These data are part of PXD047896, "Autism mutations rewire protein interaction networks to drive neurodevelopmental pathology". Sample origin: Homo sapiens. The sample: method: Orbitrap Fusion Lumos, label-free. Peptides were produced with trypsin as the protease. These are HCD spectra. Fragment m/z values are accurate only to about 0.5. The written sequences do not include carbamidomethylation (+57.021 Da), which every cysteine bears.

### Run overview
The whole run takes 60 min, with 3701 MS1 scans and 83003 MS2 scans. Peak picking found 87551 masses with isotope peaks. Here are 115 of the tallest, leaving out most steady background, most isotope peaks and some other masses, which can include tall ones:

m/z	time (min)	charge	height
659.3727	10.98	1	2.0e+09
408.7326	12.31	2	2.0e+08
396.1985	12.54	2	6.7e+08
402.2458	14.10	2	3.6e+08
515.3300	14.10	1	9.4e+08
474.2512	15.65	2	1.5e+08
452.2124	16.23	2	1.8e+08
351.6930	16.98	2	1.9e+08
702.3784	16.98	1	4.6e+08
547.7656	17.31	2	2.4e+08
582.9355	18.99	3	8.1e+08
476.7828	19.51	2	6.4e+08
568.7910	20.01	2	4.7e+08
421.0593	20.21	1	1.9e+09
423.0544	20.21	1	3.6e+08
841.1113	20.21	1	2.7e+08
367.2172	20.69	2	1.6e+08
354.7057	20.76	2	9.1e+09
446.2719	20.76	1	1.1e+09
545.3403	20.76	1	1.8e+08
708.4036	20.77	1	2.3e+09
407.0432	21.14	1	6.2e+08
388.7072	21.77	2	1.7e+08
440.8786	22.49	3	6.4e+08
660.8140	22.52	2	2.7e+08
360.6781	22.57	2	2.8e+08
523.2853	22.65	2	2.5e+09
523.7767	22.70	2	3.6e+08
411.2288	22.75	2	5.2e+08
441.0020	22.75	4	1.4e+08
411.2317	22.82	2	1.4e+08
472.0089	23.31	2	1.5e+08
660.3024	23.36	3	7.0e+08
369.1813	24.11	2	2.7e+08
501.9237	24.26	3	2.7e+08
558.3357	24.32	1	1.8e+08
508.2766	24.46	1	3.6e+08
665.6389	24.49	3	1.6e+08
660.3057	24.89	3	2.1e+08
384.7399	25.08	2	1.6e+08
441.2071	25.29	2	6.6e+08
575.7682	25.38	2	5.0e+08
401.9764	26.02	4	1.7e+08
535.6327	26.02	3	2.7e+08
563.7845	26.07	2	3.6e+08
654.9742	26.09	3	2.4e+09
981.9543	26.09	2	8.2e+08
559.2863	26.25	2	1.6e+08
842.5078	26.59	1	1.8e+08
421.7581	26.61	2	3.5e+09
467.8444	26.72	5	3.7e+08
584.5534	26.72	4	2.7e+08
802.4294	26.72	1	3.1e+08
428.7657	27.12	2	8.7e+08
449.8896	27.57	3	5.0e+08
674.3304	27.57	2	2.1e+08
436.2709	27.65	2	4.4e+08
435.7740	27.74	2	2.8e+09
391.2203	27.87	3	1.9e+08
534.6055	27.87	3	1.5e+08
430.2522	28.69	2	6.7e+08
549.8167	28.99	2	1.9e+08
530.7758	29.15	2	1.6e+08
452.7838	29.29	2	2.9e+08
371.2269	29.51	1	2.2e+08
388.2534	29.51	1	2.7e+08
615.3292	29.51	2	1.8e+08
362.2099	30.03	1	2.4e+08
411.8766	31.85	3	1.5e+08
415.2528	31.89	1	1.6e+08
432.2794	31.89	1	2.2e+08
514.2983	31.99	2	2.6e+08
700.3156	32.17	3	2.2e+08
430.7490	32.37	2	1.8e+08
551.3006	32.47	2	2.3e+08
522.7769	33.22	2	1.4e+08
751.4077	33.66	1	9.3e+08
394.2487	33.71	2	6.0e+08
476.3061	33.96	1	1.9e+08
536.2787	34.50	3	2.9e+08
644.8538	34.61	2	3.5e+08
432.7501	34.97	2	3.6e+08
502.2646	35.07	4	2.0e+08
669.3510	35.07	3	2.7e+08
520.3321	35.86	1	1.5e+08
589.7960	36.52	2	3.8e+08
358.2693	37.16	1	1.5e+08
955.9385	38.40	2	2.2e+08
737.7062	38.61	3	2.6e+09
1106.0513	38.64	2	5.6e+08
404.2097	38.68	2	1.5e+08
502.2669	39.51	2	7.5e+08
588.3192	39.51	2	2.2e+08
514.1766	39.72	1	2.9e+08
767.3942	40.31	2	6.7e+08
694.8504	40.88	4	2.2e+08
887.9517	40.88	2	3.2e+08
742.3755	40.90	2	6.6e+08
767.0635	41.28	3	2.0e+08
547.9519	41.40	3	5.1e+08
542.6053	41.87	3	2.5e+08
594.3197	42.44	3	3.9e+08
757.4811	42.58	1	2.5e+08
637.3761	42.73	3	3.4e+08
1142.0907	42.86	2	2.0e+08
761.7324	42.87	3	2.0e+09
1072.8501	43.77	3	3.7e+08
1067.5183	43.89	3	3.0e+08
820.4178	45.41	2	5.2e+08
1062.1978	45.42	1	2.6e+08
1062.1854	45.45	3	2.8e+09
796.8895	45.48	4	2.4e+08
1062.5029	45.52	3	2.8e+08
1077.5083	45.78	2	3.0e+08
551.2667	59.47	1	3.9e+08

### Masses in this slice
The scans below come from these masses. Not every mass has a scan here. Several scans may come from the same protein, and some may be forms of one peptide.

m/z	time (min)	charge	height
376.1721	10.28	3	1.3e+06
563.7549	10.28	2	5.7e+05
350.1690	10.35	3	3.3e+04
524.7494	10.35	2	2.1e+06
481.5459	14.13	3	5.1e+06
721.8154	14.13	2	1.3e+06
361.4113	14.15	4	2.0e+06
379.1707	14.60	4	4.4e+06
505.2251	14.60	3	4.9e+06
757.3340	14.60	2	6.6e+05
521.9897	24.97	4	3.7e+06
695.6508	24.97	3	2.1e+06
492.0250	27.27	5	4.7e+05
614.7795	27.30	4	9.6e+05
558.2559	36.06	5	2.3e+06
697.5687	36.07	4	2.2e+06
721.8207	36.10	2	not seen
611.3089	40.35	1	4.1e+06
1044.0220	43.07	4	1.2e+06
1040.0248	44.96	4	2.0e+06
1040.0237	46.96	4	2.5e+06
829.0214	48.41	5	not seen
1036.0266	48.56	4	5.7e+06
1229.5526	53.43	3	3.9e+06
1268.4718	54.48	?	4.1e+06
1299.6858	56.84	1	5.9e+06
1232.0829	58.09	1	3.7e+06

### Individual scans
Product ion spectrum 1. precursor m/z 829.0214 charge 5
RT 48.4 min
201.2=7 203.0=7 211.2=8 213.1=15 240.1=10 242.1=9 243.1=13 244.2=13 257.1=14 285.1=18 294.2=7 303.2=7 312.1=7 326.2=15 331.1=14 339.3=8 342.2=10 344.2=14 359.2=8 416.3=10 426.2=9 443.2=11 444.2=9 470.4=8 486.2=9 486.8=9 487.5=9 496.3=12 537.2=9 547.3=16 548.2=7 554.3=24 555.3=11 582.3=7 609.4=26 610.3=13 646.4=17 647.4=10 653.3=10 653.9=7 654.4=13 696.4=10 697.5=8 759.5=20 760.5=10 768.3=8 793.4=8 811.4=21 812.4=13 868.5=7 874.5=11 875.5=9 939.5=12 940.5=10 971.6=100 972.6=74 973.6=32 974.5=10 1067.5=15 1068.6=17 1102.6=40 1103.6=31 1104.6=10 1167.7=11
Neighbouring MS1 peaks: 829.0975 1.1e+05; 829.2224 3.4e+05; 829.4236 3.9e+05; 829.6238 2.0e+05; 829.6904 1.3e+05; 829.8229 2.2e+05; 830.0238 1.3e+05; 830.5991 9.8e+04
Likeliest peptide: RQPNISDQQVSALSYSDQIQQPLTNQVMPDIVMLQR, 0.90
From: Dual specificity tyrosine-phosphorylation-regulated kinase 1A (DYRK1A, Q13627)
Ion assignments: 285.1 is b2 or y2-H2O, 303.2 is y2, 416.3 is y3, 470.4 is b8^2, 496.3 is b4, 547.3 is y4, 548.2 is y4 13C, 609.4 is b5, 610.3 is b5 13C, 646.4 is y5, 696.4 is b6, 759.5 is y6, 760.5 is y6 13C, 793.4 is b7-H2O, 811.4 is b7, 812.4 is b7 13C, 874.5 is y7, 939.5 is b8, 971.6 is y8, 972.6 is y8 13C, 1067.5 is b9, 1102.6 is y9, 1103.6 is y9 13C

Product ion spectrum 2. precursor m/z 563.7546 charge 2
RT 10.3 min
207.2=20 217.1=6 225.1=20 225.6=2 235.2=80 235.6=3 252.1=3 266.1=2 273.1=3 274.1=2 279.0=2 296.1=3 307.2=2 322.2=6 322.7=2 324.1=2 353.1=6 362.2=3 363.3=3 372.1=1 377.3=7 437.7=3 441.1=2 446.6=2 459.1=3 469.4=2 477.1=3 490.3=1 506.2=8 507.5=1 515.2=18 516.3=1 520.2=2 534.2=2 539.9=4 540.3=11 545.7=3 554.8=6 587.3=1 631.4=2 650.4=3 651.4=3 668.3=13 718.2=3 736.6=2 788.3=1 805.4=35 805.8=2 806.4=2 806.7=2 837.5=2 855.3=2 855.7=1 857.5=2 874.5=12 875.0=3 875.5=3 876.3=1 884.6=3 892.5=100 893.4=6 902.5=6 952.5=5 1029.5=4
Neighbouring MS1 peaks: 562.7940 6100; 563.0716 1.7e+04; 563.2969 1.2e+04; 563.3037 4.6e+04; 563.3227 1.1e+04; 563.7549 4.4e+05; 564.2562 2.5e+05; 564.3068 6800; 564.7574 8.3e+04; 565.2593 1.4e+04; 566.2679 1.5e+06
Likeliest peptide: PHSHQYSDR, 0.99
From: Dual specificity tyrosine-phosphorylation-regulated kinase 1A (DYRK1A, Q13627)
Ion assignments: 207.2 is a2, 217.1 is b2-H2O, 235.2 is b2, 273.1 is y2-NH3, 322.2 is b3, 377.3 is y3, 459.1 is b4, 506.2 is y8-H2O^2, 515.2 is y8^2, 540.3 is y4, 554.8 is parent-H2O^2, 587.3 is b5, 650.4 is y5-H2O, 668.3 is y5, 805.4 is y6, 837.5 is b7, 874.5 is y7-H2O, 892.5 is y7, 893.4 is y7 13C, 952.5 is b8, 1029.5 is y8

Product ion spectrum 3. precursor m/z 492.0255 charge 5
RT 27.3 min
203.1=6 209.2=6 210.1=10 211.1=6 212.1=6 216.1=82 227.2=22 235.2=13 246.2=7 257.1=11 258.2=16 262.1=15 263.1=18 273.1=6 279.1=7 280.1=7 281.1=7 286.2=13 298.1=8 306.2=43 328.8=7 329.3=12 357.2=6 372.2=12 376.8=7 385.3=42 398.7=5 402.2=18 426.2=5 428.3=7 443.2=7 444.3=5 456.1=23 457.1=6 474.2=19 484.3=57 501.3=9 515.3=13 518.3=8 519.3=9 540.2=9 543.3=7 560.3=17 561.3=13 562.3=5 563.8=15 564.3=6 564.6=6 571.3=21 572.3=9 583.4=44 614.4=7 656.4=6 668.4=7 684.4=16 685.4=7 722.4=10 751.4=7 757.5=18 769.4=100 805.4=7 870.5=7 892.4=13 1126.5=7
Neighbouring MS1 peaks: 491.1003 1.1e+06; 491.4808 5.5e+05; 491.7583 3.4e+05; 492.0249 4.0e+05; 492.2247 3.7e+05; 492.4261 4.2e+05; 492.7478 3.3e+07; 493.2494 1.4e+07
Relative to scan 2, the neutral mass is about 1329.60 Da heavier. Shared peaks include scan 2's y4, y5, y6, y7 and y8^2.
Likeliest peptide: SFHAAGLQMAGQMPHSHQYSDR, 0.99
From: Dual specificity tyrosine-phosphorylation-regulated kinase 1A (DYRK1A, Q13627)
Ion assignments: 235.2 is b2, 286.2 is b6^2, 372.2 is b3, 443.2 is b4, 515.3 is y8^2, 540.2 is y4, 563.8 is y9^2, 571.3 is b6, 572.3 is b6 13C, 656.4 is a7, 668.4 is y5, 684.4 is b7, 685.4 is b7 13C, 757.5 is y13^2, 805.4 is y6, 892.4 is y7, 1126.5 is y9

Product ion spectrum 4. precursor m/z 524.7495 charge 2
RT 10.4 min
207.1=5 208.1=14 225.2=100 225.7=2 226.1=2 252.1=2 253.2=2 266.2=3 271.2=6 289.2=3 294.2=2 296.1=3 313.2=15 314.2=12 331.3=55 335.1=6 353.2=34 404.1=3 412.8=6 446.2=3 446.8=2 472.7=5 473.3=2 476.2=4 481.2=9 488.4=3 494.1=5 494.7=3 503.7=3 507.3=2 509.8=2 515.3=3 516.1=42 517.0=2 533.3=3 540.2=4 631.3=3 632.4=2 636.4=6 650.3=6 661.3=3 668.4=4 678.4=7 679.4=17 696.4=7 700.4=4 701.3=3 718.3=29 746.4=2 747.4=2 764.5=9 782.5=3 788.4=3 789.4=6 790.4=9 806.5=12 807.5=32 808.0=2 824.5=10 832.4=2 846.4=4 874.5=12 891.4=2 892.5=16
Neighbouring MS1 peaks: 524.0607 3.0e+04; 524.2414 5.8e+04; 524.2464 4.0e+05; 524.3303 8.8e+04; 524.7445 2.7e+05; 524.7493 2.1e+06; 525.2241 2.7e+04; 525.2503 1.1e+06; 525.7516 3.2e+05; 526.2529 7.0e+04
Likeliest peptide: SHQYSDRR, 0.99
From: Dual specificity tyrosine-phosphorylation-regulated kinase 1A (DYRK1A, Q13627)
Ion assignments: 207.1 is b2-H2O, 208.1 is b2-NH3, 225.2 is b2, 313.2 is y2-H2O, 331.3 is y2, 353.2 is b3, 446.2 is y3, 481.2 is y7^2, 515.3 is y4-H2O, 516.1 is parent-H2O^2, 533.3 is y4, 678.4 is y5-H2O, 679.4 is y5-NH3, 696.4 is y5, 700.4 is b6-H2O, 718.3 is b6, 806.5 is y6-H2O, 824.5 is y6, 846.4 is a7, 874.5 is b7

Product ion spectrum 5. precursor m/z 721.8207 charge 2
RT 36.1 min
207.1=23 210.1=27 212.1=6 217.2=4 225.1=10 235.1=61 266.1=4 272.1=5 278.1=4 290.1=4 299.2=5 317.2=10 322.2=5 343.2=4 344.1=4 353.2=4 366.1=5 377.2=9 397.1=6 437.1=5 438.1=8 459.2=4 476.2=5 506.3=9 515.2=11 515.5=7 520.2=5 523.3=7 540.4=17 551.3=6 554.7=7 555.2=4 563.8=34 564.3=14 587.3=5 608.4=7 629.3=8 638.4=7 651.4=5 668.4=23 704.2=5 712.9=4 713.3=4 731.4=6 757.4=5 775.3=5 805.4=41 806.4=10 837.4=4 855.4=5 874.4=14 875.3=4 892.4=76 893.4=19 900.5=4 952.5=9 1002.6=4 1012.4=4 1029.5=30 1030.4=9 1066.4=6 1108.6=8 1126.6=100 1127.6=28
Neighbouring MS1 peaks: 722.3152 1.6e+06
Against scan 2, this peptide measures about 316.13 Da heavier. Shared peaks include that scan's y3, y4, y5, y6, y7, y8 and y8^2. Shifted by that mass: that scan's b2 to 551.3 (b5 here), b3 to 638.4 (b6 here), b4 to 775.3 (b7 here).
Likeliest peptide: GQMPHSHQYSDR, 0.90
From: Dual specificity tyrosine-phosphorylation-regulated kinase 1A (DYRK1A, Q13627)
Ion assignments: 272.1 is y2-H2O, 290.1 is y2, 299.2 is b3-H2O, 317.2 is b3, 377.2 is y3, 397.1 is b4-NH3, 506.3 is y8-H2O^2, 515.2 is y8^2, 540.4 is y4, 551.3 is b5, 563.8 is y9^2, 629.3 is y10^2, 638.4 is b6, 651.4 is y5-NH3, 668.4 is y5, 712.9 is parent-H2O^2, 757.4 is b7-H2O, 775.3 is b7, 805.4 is y6, 806.4 is y6 13C, 874.4 is y7-H2O, 892.4 is y7, 893.4 is y7 13C, 1012.4 is y8-NH3, 1029.5 is y8, 1030.4 is y8 13C, 1066.4 is b9, 1108.6 is y9-H2O, 1126.6 is y9, 1127.6 is y9 13C

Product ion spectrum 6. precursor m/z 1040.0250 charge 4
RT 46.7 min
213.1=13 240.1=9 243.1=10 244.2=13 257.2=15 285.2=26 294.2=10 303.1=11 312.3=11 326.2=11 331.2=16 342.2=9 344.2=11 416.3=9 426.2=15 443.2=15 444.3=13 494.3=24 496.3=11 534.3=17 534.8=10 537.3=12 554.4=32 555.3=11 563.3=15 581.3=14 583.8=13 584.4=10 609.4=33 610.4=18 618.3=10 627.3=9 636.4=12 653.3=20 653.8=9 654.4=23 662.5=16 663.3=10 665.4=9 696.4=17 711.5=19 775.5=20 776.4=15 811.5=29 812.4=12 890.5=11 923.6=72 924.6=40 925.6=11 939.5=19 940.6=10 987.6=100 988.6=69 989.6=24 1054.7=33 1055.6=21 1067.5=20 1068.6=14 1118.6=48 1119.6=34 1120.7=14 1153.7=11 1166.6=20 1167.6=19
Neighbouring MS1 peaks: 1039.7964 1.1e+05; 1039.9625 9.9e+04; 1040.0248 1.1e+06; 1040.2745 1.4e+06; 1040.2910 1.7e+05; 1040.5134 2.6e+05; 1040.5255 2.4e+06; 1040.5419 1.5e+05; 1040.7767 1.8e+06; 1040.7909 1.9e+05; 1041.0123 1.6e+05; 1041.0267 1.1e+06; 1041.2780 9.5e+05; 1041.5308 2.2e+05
Compared with scan 1, this peptide measures about 16.00 Da heavier. Recurring here: scan 1's b4, b5, b6, b7, b8, b9, y2 and y3. Moved by the same mass: scan 1's y4 to 563.3, y5 to 662.5, y6 to 775.5, y7 to 890.5, y8 to 987.6.
Likeliest peptide: RQPNISDQQVSALSYSDQIQQPLTNQVMPDIVM(ox)LQR, 0.90
From: Dual specificity tyrosine-phosphorylation-regulated kinase 1A (DYRK1A, Q13627)
Ion assignments: 257.2 is a2, 285.2 is b2, 303.1 is y2, 416.3 is y3, 494.3 is y8^2, 496.3 is b4, 534.3 is b9^2, 563.3 is y4, 609.4 is b5, 610.4 is b5 13C, 627.3 is b11^2, 662.5 is y5, 696.4 is b6, 775.5 is y6, 811.5 is b7, 812.4 is b7 13C, 890.5 is y7, 939.5 is b8, 940.6 is b8 13C, 987.6 is y8, 988.6 is y8 13C, 1067.5 is b9, 1068.6 is b9 13C, 1118.6 is y9, 1119.6 is y9 13C, 1166.6 is b10

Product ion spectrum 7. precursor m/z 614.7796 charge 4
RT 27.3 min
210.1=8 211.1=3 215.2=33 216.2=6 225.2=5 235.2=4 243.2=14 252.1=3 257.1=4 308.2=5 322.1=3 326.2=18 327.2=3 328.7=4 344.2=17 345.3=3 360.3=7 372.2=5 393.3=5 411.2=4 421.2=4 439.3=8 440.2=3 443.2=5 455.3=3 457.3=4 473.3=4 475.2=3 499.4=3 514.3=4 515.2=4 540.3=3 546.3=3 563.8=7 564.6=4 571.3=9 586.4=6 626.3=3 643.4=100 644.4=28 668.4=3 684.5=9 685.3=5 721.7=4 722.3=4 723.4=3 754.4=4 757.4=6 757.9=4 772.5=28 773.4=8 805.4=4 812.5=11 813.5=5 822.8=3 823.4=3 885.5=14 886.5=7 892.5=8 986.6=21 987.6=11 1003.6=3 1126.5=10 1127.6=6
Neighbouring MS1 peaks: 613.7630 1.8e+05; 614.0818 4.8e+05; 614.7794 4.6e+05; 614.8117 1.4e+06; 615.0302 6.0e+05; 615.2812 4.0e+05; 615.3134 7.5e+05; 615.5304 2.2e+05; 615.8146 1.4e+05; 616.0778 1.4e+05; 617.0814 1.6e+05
Same neutral mass as scan 3, at another charge and at about the same time. Recurring here: that scan's b6, y4, y5, y6, y7, y9, y9^2 and y13^2.
Likeliest peptide: SFHAAGLQMAGQMPHSHQYSDR, 0.99
From: Dual specificity tyrosine-phosphorylation-regulated kinase 1A (DYRK1A, Q13627)
Ion assignments: 235.2 is b2, 344.2 is a3, 372.2 is b3, 443.2 is b4, 514.3 is b5, 540.3 is y4, 563.8 is y9^2, 571.3 is b6, 668.4 is y5, 684.5 is b7 or y11-H2O^2, 757.4 is y13^2, 805.4 is y6, 812.5 is b8, 813.5 is b8 13C, 892.5 is y7, 986.6 is a10, 1126.5 is y9, 1127.6 is y9 13C

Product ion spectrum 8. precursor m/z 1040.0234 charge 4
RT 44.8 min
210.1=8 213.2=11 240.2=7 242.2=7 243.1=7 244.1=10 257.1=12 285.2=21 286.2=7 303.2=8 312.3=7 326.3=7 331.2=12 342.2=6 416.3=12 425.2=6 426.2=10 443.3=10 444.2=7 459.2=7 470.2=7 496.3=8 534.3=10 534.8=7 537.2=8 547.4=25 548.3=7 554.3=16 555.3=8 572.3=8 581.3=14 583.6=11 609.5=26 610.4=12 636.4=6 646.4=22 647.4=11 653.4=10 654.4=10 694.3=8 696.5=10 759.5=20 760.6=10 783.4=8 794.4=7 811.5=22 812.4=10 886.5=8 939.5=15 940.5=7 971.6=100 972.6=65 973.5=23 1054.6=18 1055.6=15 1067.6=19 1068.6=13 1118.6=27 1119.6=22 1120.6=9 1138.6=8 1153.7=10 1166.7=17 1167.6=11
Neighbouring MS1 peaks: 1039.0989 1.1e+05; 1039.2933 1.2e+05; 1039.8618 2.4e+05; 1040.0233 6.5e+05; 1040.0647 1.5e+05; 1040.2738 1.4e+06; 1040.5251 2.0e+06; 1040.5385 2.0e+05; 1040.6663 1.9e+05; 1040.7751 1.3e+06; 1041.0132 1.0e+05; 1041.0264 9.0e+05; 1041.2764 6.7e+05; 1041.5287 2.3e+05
The same precursor as scan 6, but 2 min earlier. A modification may sit on another residue here, which would move the fragments between the two sites. Shared peaks include that scan's b7, b8, b9, b9^2, b10, y2, y3 and y9.
Likeliest peptide: RQPNISDQQVSALSYSDQIQQPLTNQVM(ox)PDIVMLQR, 0.90
From: Dual specificity tyrosine-phosphorylation-regulated kinase 1A (DYRK1A, Q13627)
Ion assignments: 285.2 is b2, 303.2 is y2, 416.3 is y3, 470.2 is b8^2, 496.3 is b4, 534.3 is b9^2, 547.4 is y4, 548.3 is y4 13C, 609.5 is b5 or y10^2, 646.4 is y5, 647.4 is y5 13C, 696.5 is b6, 759.5 is y6, 760.6 is y6 13C, 783.4 is a7, 794.4 is b7-NH3, 811.5 is b7, 812.4 is b7 13C, 939.5 is b8, 940.5 is b8 13C, 971.6 is y8, 972.6 is y8 13C, 1067.6 is b9, 1068.6 is b9 13C, 1118.6 is y9, 1119.6 is y9 13C, 1138.6 is a10, 1166.7 is b10, 1167.6 is b10 13C

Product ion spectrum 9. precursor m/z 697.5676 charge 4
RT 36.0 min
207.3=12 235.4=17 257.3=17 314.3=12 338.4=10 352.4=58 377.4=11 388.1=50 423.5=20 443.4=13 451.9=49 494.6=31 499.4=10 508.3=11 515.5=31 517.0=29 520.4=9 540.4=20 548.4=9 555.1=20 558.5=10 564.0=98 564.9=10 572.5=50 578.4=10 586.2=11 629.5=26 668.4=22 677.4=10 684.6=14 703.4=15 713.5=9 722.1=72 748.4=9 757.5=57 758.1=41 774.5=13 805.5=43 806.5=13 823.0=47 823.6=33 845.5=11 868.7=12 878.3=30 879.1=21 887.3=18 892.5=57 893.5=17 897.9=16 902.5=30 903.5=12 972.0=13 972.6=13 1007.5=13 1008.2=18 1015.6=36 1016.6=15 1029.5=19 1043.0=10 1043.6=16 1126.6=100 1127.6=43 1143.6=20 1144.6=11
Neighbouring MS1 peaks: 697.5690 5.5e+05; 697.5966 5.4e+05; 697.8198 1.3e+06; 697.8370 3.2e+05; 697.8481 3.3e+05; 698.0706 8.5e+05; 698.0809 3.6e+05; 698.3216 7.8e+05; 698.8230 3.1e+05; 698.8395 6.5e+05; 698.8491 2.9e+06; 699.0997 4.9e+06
Relative to scan 3, the neutral mass is about 331.15 Da heavier. The peaks in common include scan 3's y4, y5, y6, y7, y8^2, y9, y9^2 and y13^2. Shifted by that mass, divided by the ion's charge: scan 3's b3 to 703.4 (b6 here), b4 to 774.5 (b7 here), b6 to 902.5 (b9 here), b6^2 to 451.9 (b9^2 here), b7 to 1015.6 (b10 here).
Likeliest peptide: PSFSFHAAGLQMAGQMPHSHQYSDR, 0.99
From: Dual specificity tyrosine-phosphorylation-regulated kinase 1A (DYRK1A, Q13627)
Ion assignments: 314.3 is b3-H2O, 352.4 is b6^2, 377.4 is y3, 388.1 is b7^2, 423.5 is b8^2, 451.9 is b9^2, 508.3 is b10^2, 515.5 is y8^2, 540.4 is y4, 564.0 is y9^2, 572.5 is b11^2, 668.4 is y5, 703.4 is b6, 722.1 is y12^2, 757.5 is y13^2, 774.5 is b7, 805.5 is y6, 806.5 is y6 13C, 823.0 is y14^2, 845.5 is b8, 887.3 is y15^2, 892.5 is y7, 893.5 is y7 13C, 902.5 is b9, 903.5 is b9 13C, 972.0 is y17^2, 1007.5 is y18^2, 1015.6 is b10, 1016.6 is b10 13C, 1029.5 is y8, 1043.0 is y19^2, 1126.6 is y9, 1127.6 is y9 13C, 1143.6 is b11, 1144.6 is b11 13C

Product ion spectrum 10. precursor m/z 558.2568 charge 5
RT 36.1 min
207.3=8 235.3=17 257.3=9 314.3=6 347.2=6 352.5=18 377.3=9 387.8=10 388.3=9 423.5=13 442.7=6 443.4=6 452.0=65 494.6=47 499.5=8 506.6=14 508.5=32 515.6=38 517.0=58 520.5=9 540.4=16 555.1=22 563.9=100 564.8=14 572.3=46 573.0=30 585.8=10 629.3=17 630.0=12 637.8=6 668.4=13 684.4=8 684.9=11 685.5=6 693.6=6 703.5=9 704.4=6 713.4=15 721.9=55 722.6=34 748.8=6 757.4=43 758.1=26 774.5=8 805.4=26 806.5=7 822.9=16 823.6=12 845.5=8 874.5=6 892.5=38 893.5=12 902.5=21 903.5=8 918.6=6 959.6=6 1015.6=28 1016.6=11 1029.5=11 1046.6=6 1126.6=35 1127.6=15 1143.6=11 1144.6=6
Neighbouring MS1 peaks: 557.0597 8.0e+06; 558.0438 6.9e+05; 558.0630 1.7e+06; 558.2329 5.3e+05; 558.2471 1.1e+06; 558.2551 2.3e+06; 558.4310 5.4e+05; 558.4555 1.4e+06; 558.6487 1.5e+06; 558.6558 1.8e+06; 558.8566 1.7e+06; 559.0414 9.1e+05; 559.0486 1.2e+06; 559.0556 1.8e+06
Same neutral mass as scan 9, at another charge and at about the same time. Recurring here: that scan's y6, y7, y8, y8^2, y9, y9^2, y12^2 and y13^2.
Likeliest peptide: PSFSFHAAGLQMAGQMPHSHQYSDR, 0.99
From: Dual specificity tyrosine-phosphorylation-regulated kinase 1A (DYRK1A, Q13627)
Ion assignments: 314.3 is b3-H2O, 352.5 is b6^2, 377.3 is y3, 387.8 is b7^2, 423.5 is b8^2, 452.0 is b9^2, 508.5 is b10^2, 515.6 is y8^2, 540.4 is y4, 563.9 is y9^2, 572.3 is b11^2, 637.8 is b12^2, 668.4 is y5, 703.5 is b6, 721.9 is y12^2, 757.4 is y13^2, 774.5 is b7, 805.4 is y6, 806.5 is y6 13C, 845.5 is b8, 892.5 is y7, 893.5 is y7 13C, 902.5 is b9, 903.5 is b9 13C, 1015.6 is b10, 1016.6 is b10 13C, 1029.5 is y8, 1126.6 is y9, 1127.6 is y9 13C, 1143.6 is b11, 1144.6 is b11 13C

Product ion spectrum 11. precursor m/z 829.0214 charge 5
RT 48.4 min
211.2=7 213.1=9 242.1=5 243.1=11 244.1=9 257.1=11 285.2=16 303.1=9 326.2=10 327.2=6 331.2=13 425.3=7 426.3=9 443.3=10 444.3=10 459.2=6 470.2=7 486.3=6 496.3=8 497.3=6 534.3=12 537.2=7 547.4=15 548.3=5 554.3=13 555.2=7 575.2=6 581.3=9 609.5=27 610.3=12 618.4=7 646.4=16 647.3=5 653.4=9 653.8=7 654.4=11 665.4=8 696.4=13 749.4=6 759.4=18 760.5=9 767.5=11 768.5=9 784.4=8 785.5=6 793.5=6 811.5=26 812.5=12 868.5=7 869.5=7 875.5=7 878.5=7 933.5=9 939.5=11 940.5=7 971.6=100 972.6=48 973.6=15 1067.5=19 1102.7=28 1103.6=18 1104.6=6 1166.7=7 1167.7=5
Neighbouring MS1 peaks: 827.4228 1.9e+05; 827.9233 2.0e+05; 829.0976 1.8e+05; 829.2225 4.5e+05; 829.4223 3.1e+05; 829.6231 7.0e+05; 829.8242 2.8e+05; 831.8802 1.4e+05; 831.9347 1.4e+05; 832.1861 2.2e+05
Same precursor as scan 1 and at about the same time. The peaks in common include that scan's b8^2, b9, y2, y4, y5, y6, y8 and y9.
Likeliest peptide: RQPNISDQQVSALSYSDQIQQPLTNQVMPDIVMLQR, 0.90
From: Dual specificity tyrosine-phosphorylation-regulated kinase 1A (DYRK1A, Q13627)
Ion assignments: 285.2 is b2, 303.1 is y2, 470.2 is b8^2, 486.3 is y8^2, 496.3 is b4, 534.3 is b9^2, 547.4 is y4, 548.3 is y4 13C, 609.5 is b5, 610.3 is b5 13C, 646.4 is y5, 647.3 is y5 13C, 665.4 is y11^2, 696.4 is b6, 759.4 is y6, 760.5 is y6 13C, 793.5 is b7-H2O, 811.5 is b7, 812.5 is b7 13C, 939.5 is b8, 940.5 is b8 13C, 971.6 is y8, 972.6 is y8 13C, 1067.5 is b9, 1102.7 is y9, 1103.6 is y9 13C, 1166.7 is b10, 1167.7 is b10 13C

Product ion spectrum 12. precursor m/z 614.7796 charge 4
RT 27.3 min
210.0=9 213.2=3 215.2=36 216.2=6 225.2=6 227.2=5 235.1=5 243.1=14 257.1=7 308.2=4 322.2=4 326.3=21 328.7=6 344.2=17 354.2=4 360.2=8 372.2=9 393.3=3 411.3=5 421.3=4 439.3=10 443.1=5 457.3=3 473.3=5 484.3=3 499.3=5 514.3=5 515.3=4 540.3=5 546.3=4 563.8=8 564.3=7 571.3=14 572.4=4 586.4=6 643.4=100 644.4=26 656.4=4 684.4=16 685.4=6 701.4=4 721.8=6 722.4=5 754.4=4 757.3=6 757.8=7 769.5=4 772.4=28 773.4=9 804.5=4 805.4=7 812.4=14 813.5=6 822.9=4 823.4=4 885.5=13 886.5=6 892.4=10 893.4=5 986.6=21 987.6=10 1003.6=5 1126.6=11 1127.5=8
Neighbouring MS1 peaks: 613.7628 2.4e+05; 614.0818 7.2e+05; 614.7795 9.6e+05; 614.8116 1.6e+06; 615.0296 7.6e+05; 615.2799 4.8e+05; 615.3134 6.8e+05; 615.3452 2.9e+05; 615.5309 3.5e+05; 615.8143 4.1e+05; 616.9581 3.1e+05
Same precursor as scan 7 and at about the same time. Shared peaks include scan 7's b6, b8, y4, y6, y7, y9, y9^2 and y13^2.
Likeliest peptide: SFHAAGLQMAGQMPHSHQYSDR, 0.99
From: Dual specificity tyrosine-phosphorylation-regulated kinase 1A (DYRK1A, Q13627)
Ion assignments: 235.1 is b2, 344.2 is a3, 354.2 is b3-H2O, 360.2 is y3-NH3, 372.2 is b3, 514.3 is b5, 540.3 is y4, 563.8 is y9^2, 571.3 is b6, 572.4 is b6 13C, 684.4 is b7, 685.4 is b7 13C, 721.8 is y12^2, 757.3 is y13^2, 805.4 is y6, 812.4 is b8, 813.5 is b8 13C, 822.9 is y14^2, 892.4 is y7, 893.4 is y7 13C, 986.6 is a10, 1126.6 is y9, 1127.5 is y9 13C

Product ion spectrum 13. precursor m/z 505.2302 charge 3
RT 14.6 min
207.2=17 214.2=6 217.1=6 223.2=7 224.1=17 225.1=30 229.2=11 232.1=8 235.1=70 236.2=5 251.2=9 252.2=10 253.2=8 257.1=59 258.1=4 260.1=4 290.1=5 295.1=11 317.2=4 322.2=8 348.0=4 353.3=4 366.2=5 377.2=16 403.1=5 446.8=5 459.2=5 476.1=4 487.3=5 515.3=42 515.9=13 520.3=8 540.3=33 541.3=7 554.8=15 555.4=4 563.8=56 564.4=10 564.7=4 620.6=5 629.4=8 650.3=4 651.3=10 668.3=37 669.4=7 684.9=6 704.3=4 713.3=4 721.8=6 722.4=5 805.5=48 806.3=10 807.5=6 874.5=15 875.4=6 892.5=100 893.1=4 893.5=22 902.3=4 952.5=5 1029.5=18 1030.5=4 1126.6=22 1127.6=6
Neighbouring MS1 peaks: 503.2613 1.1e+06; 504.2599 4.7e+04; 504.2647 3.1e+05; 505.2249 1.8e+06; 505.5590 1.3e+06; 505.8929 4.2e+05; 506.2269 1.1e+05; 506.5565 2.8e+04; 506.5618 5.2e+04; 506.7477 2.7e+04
Against scan 5, the neutral mass is about 71.04 Da heavier. Shared peaks include scan 5's y5, y6, y7, y8, y8^2, y9, y9^2 and y10^2.
Likeliest peptide: AGQMPHSHQYSDR, 0.90
From: Dual specificity tyrosine-phosphorylation-regulated kinase 1A (DYRK1A, Q13627)
Ion assignments: 229.2 is a3, 257.1 is b3, 290.1 is y2, 377.2 is y3, 446.8 is y7^2, 515.3 is y8^2, 540.3 is y4, 541.3 is y4 13C, 554.8 is y9-H2O^2, 563.8 is y9^2, 629.4 is y10^2, 650.3 is y5-H2O, 651.3 is y5-NH3, 668.3 is y5, 669.4 is y5 13C, 721.8 is y12^2, 805.5 is y6, 806.3 is y6 13C, 874.5 is y7-H2O, 875.4 is y7-H2O 13C, 892.5 is y7, 1029.5 is y8, 1030.5 is y8 13C, 1126.6 is y9, 1127.6 is y9 13C

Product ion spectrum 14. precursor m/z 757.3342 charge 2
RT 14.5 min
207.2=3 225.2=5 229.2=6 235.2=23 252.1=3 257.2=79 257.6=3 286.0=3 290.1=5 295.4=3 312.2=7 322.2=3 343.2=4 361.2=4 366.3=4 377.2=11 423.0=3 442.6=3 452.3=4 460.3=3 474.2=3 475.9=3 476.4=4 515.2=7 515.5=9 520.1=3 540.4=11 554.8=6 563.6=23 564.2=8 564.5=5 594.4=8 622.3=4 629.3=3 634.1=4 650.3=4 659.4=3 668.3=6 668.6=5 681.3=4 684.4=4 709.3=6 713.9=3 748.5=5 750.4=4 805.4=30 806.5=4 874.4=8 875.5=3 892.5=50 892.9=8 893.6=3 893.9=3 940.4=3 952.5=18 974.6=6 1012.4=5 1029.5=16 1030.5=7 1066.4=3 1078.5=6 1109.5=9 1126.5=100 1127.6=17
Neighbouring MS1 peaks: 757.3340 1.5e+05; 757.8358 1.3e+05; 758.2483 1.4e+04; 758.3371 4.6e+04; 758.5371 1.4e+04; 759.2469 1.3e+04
Same neutral mass as scan 13, in a different charge state and at about the same time. Shared peaks include that scan's y5, y6, y7, y8, y8^2, y9, y9^2 and y10^2.
Likeliest peptide: AGQMPHSHQYSDR, 0.99
From: Dual specificity tyrosine-phosphorylation-regulated kinase 1A (DYRK1A, Q13627)
Ion assignments: 229.2 is a3, 257.2 is b3, 290.1 is y2, 377.2 is y3, 515.5 is y8^2, 540.4 is y4, 563.6 is y9^2, 594.4 is a6, 622.3 is b6, 629.3 is y10^2, 650.3 is y5-H2O, 668.3 is y5, 681.3 is a7, 709.3 is b7, 805.4 is y6, 806.5 is y6 13C, 874.4 is y7-H2O, 892.5 is y7, 974.6 is b9, 1029.5 is y8, 1030.5 is y8 13C, 1109.5 is y9-NH3 or a10, 1126.5 is y9, 1127.6 is y9 13C

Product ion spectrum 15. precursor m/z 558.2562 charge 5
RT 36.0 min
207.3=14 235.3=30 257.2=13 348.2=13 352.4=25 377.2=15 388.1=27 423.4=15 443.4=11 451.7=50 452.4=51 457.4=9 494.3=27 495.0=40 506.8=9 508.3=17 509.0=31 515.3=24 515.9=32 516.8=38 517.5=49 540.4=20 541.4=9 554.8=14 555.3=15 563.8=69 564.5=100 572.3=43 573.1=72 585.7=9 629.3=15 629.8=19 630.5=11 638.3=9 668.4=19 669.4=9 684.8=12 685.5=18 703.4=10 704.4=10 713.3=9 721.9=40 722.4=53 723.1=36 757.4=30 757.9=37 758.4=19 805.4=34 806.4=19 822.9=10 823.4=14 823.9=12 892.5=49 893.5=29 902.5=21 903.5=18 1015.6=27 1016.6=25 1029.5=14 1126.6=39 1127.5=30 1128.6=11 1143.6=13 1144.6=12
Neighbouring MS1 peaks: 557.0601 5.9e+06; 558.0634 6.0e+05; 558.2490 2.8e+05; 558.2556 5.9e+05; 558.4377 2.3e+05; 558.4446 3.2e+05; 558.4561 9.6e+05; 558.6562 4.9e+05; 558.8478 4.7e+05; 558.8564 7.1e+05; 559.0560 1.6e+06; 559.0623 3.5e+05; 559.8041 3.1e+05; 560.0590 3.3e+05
Same precursor as scan 10 and at about the same time. Shared peaks include scan 10's y6, y7, y8, y8^2, y9, y9^2, y12^2 and y13^2.
Likeliest peptide: PSFSFHAAGLQMAGQMPHSHQYSDR, 0.99
From: Dual specificity tyrosine-phosphorylation-regulated kinase 1A (DYRK1A, Q13627)
Ion assignments: 352.4 is b6^2, 377.2 is y3, 423.4 is b8^2, 451.7 is b9^2, 508.3 is b10^2, 515.3 is y8^2, 540.4 is y4, 541.4 is y4 13C, 563.8 is y9^2, 572.3 is b11^2, 638.3 is b12^2, 668.4 is y5, 669.4 is y5 13C, 703.4 is b6, 721.9 is y12^2, 757.4 is y13^2, 805.4 is y6, 806.4 is y6 13C, 892.5 is y7, 893.5 is y7 13C, 902.5 is b9, 1015.6 is b10, 1029.5 is y8, 1126.6 is y9, 1127.5 is y9 13C, 1143.6 is b11, 1144.6 is b11 13C

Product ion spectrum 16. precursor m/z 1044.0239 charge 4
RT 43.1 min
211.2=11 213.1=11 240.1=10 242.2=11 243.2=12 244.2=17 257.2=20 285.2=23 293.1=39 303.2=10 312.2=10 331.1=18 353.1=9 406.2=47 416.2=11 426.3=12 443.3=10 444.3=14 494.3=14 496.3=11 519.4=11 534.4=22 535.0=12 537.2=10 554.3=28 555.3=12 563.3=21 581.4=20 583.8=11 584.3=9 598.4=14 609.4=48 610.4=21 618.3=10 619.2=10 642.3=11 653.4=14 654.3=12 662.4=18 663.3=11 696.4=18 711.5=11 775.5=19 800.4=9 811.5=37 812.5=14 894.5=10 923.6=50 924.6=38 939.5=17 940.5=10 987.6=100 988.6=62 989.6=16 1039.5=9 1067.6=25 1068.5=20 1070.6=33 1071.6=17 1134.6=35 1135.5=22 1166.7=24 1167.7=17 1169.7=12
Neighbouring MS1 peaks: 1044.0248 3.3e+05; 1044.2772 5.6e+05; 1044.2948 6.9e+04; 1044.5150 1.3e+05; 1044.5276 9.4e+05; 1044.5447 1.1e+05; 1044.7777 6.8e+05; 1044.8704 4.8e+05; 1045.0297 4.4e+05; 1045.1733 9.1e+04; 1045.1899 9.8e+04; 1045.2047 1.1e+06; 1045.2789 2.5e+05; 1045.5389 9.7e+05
Against scan 6, the neutral mass is about 16.00 Da heavier. The peaks in common include scan 6's b9^2, b10, y2, y3, y4, y5, y6 and y8. Moved by the same mass: that scan's y9 to 1134.6.
Likeliest peptide: RQPNISDQQVSALSYSDQIQQPLTNQVM(ox)PDIVM(ox)LQR, 0.90
From: Dual specificity tyrosine-phosphorylation-regulated kinase 1A (DYRK1A, Q13627)
Ion assignments: 257.2 is a2, 285.2 is b2, 303.2 is y2, 406.2 is b7^2, 416.2 is y3, 496.3 is b4, 534.4 is b9^2, 563.3 is y4, 581.4 is a5, 583.8 is b10^2, 609.4 is b5, 610.4 is b5 13C, 662.4 is y5, 696.4 is b6, 775.5 is y6, 811.5 is b7, 812.5 is b7 13C, 939.5 is b8, 940.5 is b8 13C, 987.6 is y8, 988.6 is y8 13C, 1067.6 is b9, 1068.5 is b9 13C, 1134.6 is y9, 1135.5 is y9 13C, 1166.7 is b10, 1167.7 is b10 13C

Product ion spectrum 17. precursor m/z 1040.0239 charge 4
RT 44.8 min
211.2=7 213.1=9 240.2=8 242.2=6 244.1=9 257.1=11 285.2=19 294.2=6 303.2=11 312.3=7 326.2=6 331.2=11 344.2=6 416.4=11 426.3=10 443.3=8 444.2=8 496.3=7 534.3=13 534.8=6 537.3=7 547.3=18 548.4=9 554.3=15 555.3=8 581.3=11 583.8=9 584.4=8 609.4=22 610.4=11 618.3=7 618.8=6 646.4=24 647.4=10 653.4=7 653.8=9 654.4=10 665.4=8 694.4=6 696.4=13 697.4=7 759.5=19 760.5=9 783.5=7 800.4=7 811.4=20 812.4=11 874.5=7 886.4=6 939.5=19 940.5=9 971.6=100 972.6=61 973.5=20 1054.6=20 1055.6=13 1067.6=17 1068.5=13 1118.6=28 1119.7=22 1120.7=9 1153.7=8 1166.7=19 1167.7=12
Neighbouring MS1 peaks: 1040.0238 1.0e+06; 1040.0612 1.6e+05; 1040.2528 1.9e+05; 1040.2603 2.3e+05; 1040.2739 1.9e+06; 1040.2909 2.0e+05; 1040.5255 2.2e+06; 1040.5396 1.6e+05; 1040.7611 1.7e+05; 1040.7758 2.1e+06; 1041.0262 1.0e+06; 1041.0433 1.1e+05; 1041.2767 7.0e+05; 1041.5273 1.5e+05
The same precursor as scan 8 and at about the same time. Recurring here: that scan's b10, y2, y3, y4, y5, y6, y8 and y9.
Likeliest peptide: RQPNISDQQVSALSYSDQIQQPLTNQVM(ox)PDIVMLQR, 0.90
From: Dual specificity tyrosine-phosphorylation-regulated kinase 1A (DYRK1A, Q13627)
Ion assignments: 285.2 is b2 or y2-H2O, 303.2 is y2, 416.4 is y3, 496.3 is b4, 534.3 is b9^2, 547.3 is y4, 583.8 is b10^2, 609.4 is b5, 610.4 is b5 13C, 646.4 is y5, 647.4 is y5 13C, 696.4 is b6, 697.4 is b6 13C, 759.5 is y6, 760.5 is y6 13C, 783.5 is a7, 811.4 is b7, 812.4 is b7 13C, 874.5 is y7, 939.5 is b8, 940.5 is b8 13C, 971.6 is y8, 972.6 is y8 13C, 1067.6 is b9, 1068.5 is b9 13C, 1118.6 is y9, 1119.7 is y9 13C, 1166.7 is b10, 1167.7 is b10 13C

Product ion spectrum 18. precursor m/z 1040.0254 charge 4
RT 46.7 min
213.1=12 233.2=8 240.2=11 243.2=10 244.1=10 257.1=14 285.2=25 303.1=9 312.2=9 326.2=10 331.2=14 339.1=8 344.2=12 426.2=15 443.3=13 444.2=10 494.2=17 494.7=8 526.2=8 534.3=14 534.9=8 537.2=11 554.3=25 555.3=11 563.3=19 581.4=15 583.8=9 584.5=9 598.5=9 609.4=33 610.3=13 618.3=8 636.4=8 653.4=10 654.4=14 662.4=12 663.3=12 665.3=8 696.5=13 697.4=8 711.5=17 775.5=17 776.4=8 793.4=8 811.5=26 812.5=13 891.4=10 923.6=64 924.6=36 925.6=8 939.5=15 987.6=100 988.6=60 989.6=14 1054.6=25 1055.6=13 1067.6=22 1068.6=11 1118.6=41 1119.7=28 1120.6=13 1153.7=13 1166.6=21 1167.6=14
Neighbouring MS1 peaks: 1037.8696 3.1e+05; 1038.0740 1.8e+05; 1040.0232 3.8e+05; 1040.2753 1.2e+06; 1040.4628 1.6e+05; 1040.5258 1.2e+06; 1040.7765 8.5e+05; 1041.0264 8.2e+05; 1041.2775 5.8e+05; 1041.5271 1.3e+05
Same precursor as scan 6 and at about the same time. The peaks in common include that scan's b9^2, b10, y2, y4, y5, y6, y8 and y9.
Likeliest peptide: RQPNISDQQVSALSYSDQIQQPLTNQVMPDIVM(ox)LQR, 0.90
From: Dual specificity tyrosine-phosphorylation-regulated kinase 1A (DYRK1A, Q13627)
Ion assignments: 257.1 is a2, 285.2 is b2, 303.1 is y2, 534.3 is b9^2, 563.3 is y4, 583.8 is b10^2, 609.4 is b5, 610.3 is b5 13C, 662.4 is y5, 696.5 is b6, 775.5 is y6, 776.4 is y6 13C, 793.4 is b7-H2O, 811.5 is b7, 812.5 is b7 13C, 939.5 is b8, 987.6 is y8, 988.6 is y8 13C, 1067.6 is b9, 1068.6 is b9 13C, 1118.6 is y9, 1119.7 is y9 13C, 1166.6 is b10, 1167.6 is b10 13C

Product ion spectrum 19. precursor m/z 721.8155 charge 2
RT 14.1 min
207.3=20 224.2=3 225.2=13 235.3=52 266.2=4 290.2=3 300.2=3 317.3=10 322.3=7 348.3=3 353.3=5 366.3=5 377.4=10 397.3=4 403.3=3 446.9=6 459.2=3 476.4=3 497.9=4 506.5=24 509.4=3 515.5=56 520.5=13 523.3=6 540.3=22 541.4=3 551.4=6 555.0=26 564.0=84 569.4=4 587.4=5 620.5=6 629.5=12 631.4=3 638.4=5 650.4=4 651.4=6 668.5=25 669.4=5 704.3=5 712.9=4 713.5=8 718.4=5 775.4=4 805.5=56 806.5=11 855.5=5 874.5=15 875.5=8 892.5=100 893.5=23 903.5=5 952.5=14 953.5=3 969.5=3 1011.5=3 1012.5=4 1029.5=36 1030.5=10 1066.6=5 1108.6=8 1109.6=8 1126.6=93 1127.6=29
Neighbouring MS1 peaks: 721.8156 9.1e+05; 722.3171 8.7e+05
Same precursor as scan 5, but 22 min earlier. Recurring here: that scan's y5, y6, y7, y8, y8^2, y9, y9^2 and y10^2.
Likeliest peptide: GQMPHSHQYSDR, 0.99
From: Dual specificity tyrosine-phosphorylation-regulated kinase 1A (DYRK1A, Q13627)
Ion assignments: 290.2 is y2, 300.2 is b3-NH3, 317.3 is b3, 377.4 is y3, 397.3 is b4-NH3, 403.3 is y6^2, 446.9 is y7^2, 506.5 is y8-H2O^2, 515.5 is y8^2, 540.3 is y4, 541.4 is y4 13C, 551.4 is b5, 555.0 is y9-H2O^2, 564.0 is y9^2, 629.5 is y10^2, 638.4 is b6, 650.4 is y5-H2O, 651.4 is y5-NH3, 668.5 is y5, 669.4 is y5 13C, 712.9 is parent-H2O^2, 775.4 is b7, 805.5 is y6, 806.5 is y6 13C, 874.5 is y7-H2O, 892.5 is y7, 893.5 is y7 13C, 903.5 is b8, 1011.5 is y8-H2O, 1012.5 is y8-NH3, 1029.5 is y8, 1030.5 is y8 13C, 1066.6 is b9, 1108.6 is y9-H2O, 1109.6 is y9-NH3, 1126.6 is y9, 1127.6 is y9 13C

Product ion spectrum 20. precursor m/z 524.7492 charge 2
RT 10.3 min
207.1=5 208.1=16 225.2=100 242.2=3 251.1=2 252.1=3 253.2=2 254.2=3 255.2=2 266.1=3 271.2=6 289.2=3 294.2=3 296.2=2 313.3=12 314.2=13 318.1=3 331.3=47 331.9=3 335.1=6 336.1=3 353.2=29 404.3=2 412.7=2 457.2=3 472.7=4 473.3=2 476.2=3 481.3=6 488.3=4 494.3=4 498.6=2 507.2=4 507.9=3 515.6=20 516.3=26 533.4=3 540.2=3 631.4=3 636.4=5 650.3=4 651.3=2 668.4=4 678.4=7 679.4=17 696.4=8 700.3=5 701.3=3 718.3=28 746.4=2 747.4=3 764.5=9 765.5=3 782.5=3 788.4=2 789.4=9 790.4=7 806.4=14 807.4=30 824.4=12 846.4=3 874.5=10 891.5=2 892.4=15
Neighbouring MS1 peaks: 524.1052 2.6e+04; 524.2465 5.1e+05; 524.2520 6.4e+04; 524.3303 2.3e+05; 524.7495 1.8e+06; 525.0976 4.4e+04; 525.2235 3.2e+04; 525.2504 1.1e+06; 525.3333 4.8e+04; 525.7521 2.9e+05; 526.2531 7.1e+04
The same precursor as scan 4 and at about the same time. Recurring here: scan 4's b2, b3, b6, b7, y2, y5 and y6.
Likeliest peptide: SHQYSDRR, 0.99
From: Dual specificity tyrosine-phosphorylation-regulated kinase 1A (DYRK1A, Q13627)
Ion assignments: 207.1 is b2-H2O, 208.1 is b2-NH3, 225.2 is b2, 313.3 is y2-H2O, 314.2 is y2-NH3, 331.3 is y2, 335.1 is b3-H2O, 353.2 is b3, 488.3 is a4, 515.6 is parent-H2O^2, 678.4 is y5-H2O, 679.4 is y5-NH3, 696.4 is y5, 700.3 is b6-H2O, 718.3 is b6, 806.4 is y6-H2O, 807.4 is y6-NH3, 824.4 is y6, 846.4 is a7, 874.5 is b7

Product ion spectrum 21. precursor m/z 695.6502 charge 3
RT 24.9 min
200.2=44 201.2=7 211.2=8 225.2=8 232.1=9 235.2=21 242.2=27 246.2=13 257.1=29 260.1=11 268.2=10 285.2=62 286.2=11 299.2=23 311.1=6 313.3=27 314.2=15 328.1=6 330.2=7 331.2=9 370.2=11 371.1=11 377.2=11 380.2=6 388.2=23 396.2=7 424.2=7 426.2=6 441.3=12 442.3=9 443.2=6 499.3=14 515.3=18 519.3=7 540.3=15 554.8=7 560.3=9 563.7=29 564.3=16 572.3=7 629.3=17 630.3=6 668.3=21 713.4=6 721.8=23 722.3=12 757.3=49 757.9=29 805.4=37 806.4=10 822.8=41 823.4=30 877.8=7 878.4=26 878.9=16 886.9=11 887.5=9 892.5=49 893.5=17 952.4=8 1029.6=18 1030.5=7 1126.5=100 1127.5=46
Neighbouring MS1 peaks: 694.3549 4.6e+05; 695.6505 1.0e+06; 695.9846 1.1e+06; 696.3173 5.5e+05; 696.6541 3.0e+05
Relative to scan 7, this peptide measures about 371.16 Da lighter. The peaks in common include scan 7's y4, y5, y6, y7, y9, y9^2 and y13^2. Shifted by that mass: scan 7's b6 to 200.2 (b3 here), b8 to 441.3 (b5 here).
Likeliest peptide: AAGLQMAGQMPHSHQYSDR, 0.99
From: Dual specificity tyrosine-phosphorylation-regulated kinase 1A (DYRK1A, Q13627)
Ion assignments: 200.2 is b3, 313.3 is b4, 377.2 is y3, 424.2 is b5-NH3, 441.3 is b5, 515.3 is y8^2, 540.3 is y4, 554.8 is y9-H2O^2, 563.7 is y9^2, 572.3 is b6, 668.3 is y5, 721.8 is y12^2, 757.3 is y13^2, 805.4 is y6, 806.4 is y6 13C, 822.8 is y14^2, 886.9 is y15^2, 892.5 is y7, 893.5 is y7 13C, 1029.6 is y8, 1030.5 is y8 13C, 1126.5 is y9, 1127.5 is y9 13C

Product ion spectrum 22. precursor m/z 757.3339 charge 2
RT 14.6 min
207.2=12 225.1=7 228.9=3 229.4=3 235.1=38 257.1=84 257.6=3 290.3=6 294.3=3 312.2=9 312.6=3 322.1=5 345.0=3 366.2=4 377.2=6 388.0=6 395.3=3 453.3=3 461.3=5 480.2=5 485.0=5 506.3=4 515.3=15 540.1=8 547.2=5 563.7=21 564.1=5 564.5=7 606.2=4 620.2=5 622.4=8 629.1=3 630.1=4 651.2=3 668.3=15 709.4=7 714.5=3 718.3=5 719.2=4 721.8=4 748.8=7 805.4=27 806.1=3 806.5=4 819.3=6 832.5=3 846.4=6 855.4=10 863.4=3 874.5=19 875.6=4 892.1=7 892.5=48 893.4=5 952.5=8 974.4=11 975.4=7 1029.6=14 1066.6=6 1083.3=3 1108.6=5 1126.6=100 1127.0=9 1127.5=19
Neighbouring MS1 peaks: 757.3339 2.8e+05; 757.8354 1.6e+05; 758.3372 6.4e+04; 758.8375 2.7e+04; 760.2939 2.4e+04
Same precursor as scan 14 and at about the same time. The peaks in common include scan 14's y3, y5, y6, y7, y8, y8^2, y9 and y9^2.
Likeliest peptide: AGQMPHSHQYSDR, 0.99
From: Dual specificity tyrosine-phosphorylation-regulated kinase 1A (DYRK1A, Q13627)
Ion assignments: 257.1 is b3, 290.3 is y2, 377.2 is y3, 515.3 is y8^2, 563.7 is y9^2, 622.4 is b6, 668.3 is y5, 709.4 is b7, 805.4 is y6, 846.4 is b8, 874.5 is y7-H2O, 892.5 is y7, 893.4 is y7 13C, 974.4 is b9, 975.4 is b9 13C, 1029.6 is y8, 1108.6 is y9-H2O, 1126.6 is y9

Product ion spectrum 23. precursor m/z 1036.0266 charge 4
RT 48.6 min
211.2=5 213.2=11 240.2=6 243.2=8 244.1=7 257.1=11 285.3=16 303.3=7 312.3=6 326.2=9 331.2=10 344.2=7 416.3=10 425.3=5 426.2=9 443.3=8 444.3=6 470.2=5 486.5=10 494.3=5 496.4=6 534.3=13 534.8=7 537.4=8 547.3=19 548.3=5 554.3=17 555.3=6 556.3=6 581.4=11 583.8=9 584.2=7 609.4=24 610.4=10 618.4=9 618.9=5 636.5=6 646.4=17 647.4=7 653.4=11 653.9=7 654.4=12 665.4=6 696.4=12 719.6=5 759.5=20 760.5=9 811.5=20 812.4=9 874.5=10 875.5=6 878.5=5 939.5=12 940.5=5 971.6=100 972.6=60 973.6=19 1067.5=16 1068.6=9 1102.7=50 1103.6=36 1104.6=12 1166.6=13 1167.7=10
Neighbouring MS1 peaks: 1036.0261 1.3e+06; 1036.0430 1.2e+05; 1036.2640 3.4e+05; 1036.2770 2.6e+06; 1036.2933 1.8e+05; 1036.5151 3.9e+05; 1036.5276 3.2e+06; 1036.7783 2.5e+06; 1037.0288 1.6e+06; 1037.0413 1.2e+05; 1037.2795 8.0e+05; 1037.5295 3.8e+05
The same neutral mass as scan 1, at another charge and at about the same time. Recurring here: scan 1's y2, y3, y4, y5, y6, y7, y8 and y9.
Likeliest peptide: RQPNISDQQVSALSYSDQIQQPLTNQVMPDIVMLQR, 0.99
From: Dual specificity tyrosine-phosphorylation-regulated kinase 1A (DYRK1A, Q13627)
Ion assignments: 285.3 is b2, 303.3 is y2, 416.3 is y3, 470.2 is b8^2, 486.5 is y8^2, 496.4 is b4, 534.3 is b9^2, 547.3 is y4, 548.3 is y4 13C, 581.4 is a5, 583.8 is b10^2, 609.4 is b5, 610.4 is b5 13C, 646.4 is y5, 647.4 is y5 13C, 665.4 is y11^2, 696.4 is b6, 719.6 is b13^2, 759.5 is y6, 760.5 is y6 13C, 811.5 is b7, 812.4 is b7 13C, 874.5 is y7, 875.5 is y7 13C, 939.5 is b8, 940.5 is b8 13C, 971.6 is y8, 972.6 is y8 13C, 1067.5 is b9, 1068.6 is b9 13C, 1102.7 is y9, 1103.6 is y9 13C, 1166.6 is b10, 1167.7 is b10 13C

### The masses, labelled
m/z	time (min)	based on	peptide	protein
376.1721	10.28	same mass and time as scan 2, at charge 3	PHSHQYSDR	DYRK1A
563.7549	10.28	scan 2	PHSHQYSDR	DYRK1A
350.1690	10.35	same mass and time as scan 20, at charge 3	SHQYSDRR	DYRK1A
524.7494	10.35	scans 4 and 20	SHQYSDRR	DYRK1A
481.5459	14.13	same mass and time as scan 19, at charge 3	GQMPHSHQYSDR	DYRK1A
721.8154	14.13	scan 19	GQMPHSHQYSDR	DYRK1A
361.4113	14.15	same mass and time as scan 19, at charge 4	GQMPHSHQYSDR	DYRK1A
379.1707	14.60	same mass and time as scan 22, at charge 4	AGQMPHSHQYSDR	DYRK1A
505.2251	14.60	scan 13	AGQMPHSHQYSDR	DYRK1A
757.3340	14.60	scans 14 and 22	AGQMPHSHQYSDR	DYRK1A
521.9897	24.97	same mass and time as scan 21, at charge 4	AAGLQMAGQMPHSHQYSDR	DYRK1A
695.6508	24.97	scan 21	AAGLQMAGQMPHSHQYSDR	DYRK1A
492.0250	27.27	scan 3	SFHAAGLQMAGQMPHSHQYSDR	DYRK1A
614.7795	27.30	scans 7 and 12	SFHAAGLQMAGQMPHSHQYSDR	DYRK1A
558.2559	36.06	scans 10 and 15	PSFSFHAAGLQMAGQMPHSHQYSDR	DYRK1A
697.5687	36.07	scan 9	PSFSFHAAGLQMAGQMPHSHQYSDR	DYRK1A
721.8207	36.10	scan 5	GQMPHSHQYSDR	DYRK1A
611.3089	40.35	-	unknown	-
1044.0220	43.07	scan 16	RQPNISDQQVSALSYSDQIQQPLTNQVM(ox)PDIVM(ox)LQR	DYRK1A
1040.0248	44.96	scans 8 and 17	RQPNISDQQVSALSYSDQIQQPLTNQVM(ox)PDIVMLQR	DYRK1A
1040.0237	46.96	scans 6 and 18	RQPNISDQQVSALSYSDQIQQPLTNQVMPDIVM(ox)LQR	DYRK1A
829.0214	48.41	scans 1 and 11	RQPNISDQQVSALSYSDQIQQPLTNQVMPDIVMLQR	DYRK1A
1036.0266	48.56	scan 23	RQPNISDQQVSALSYSDQIQQPLTNQVMPDIVMLQR	DYRK1A
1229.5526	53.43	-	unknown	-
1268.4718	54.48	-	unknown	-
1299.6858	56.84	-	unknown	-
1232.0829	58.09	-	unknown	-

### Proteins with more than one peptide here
- Scans 1, 2, 3, 4, 5, 6, 7, 8, 9, 10, 11, 12, 13, 14, 15, 16, 17, 18, 19, 20, 21, 22 and 23: 8 peptides of Dual specificity tyrosine-phosphorylation-regulated kinase 1A (DYRK1A, Q13627). These scans cover residues 19-79 of its 763 residues.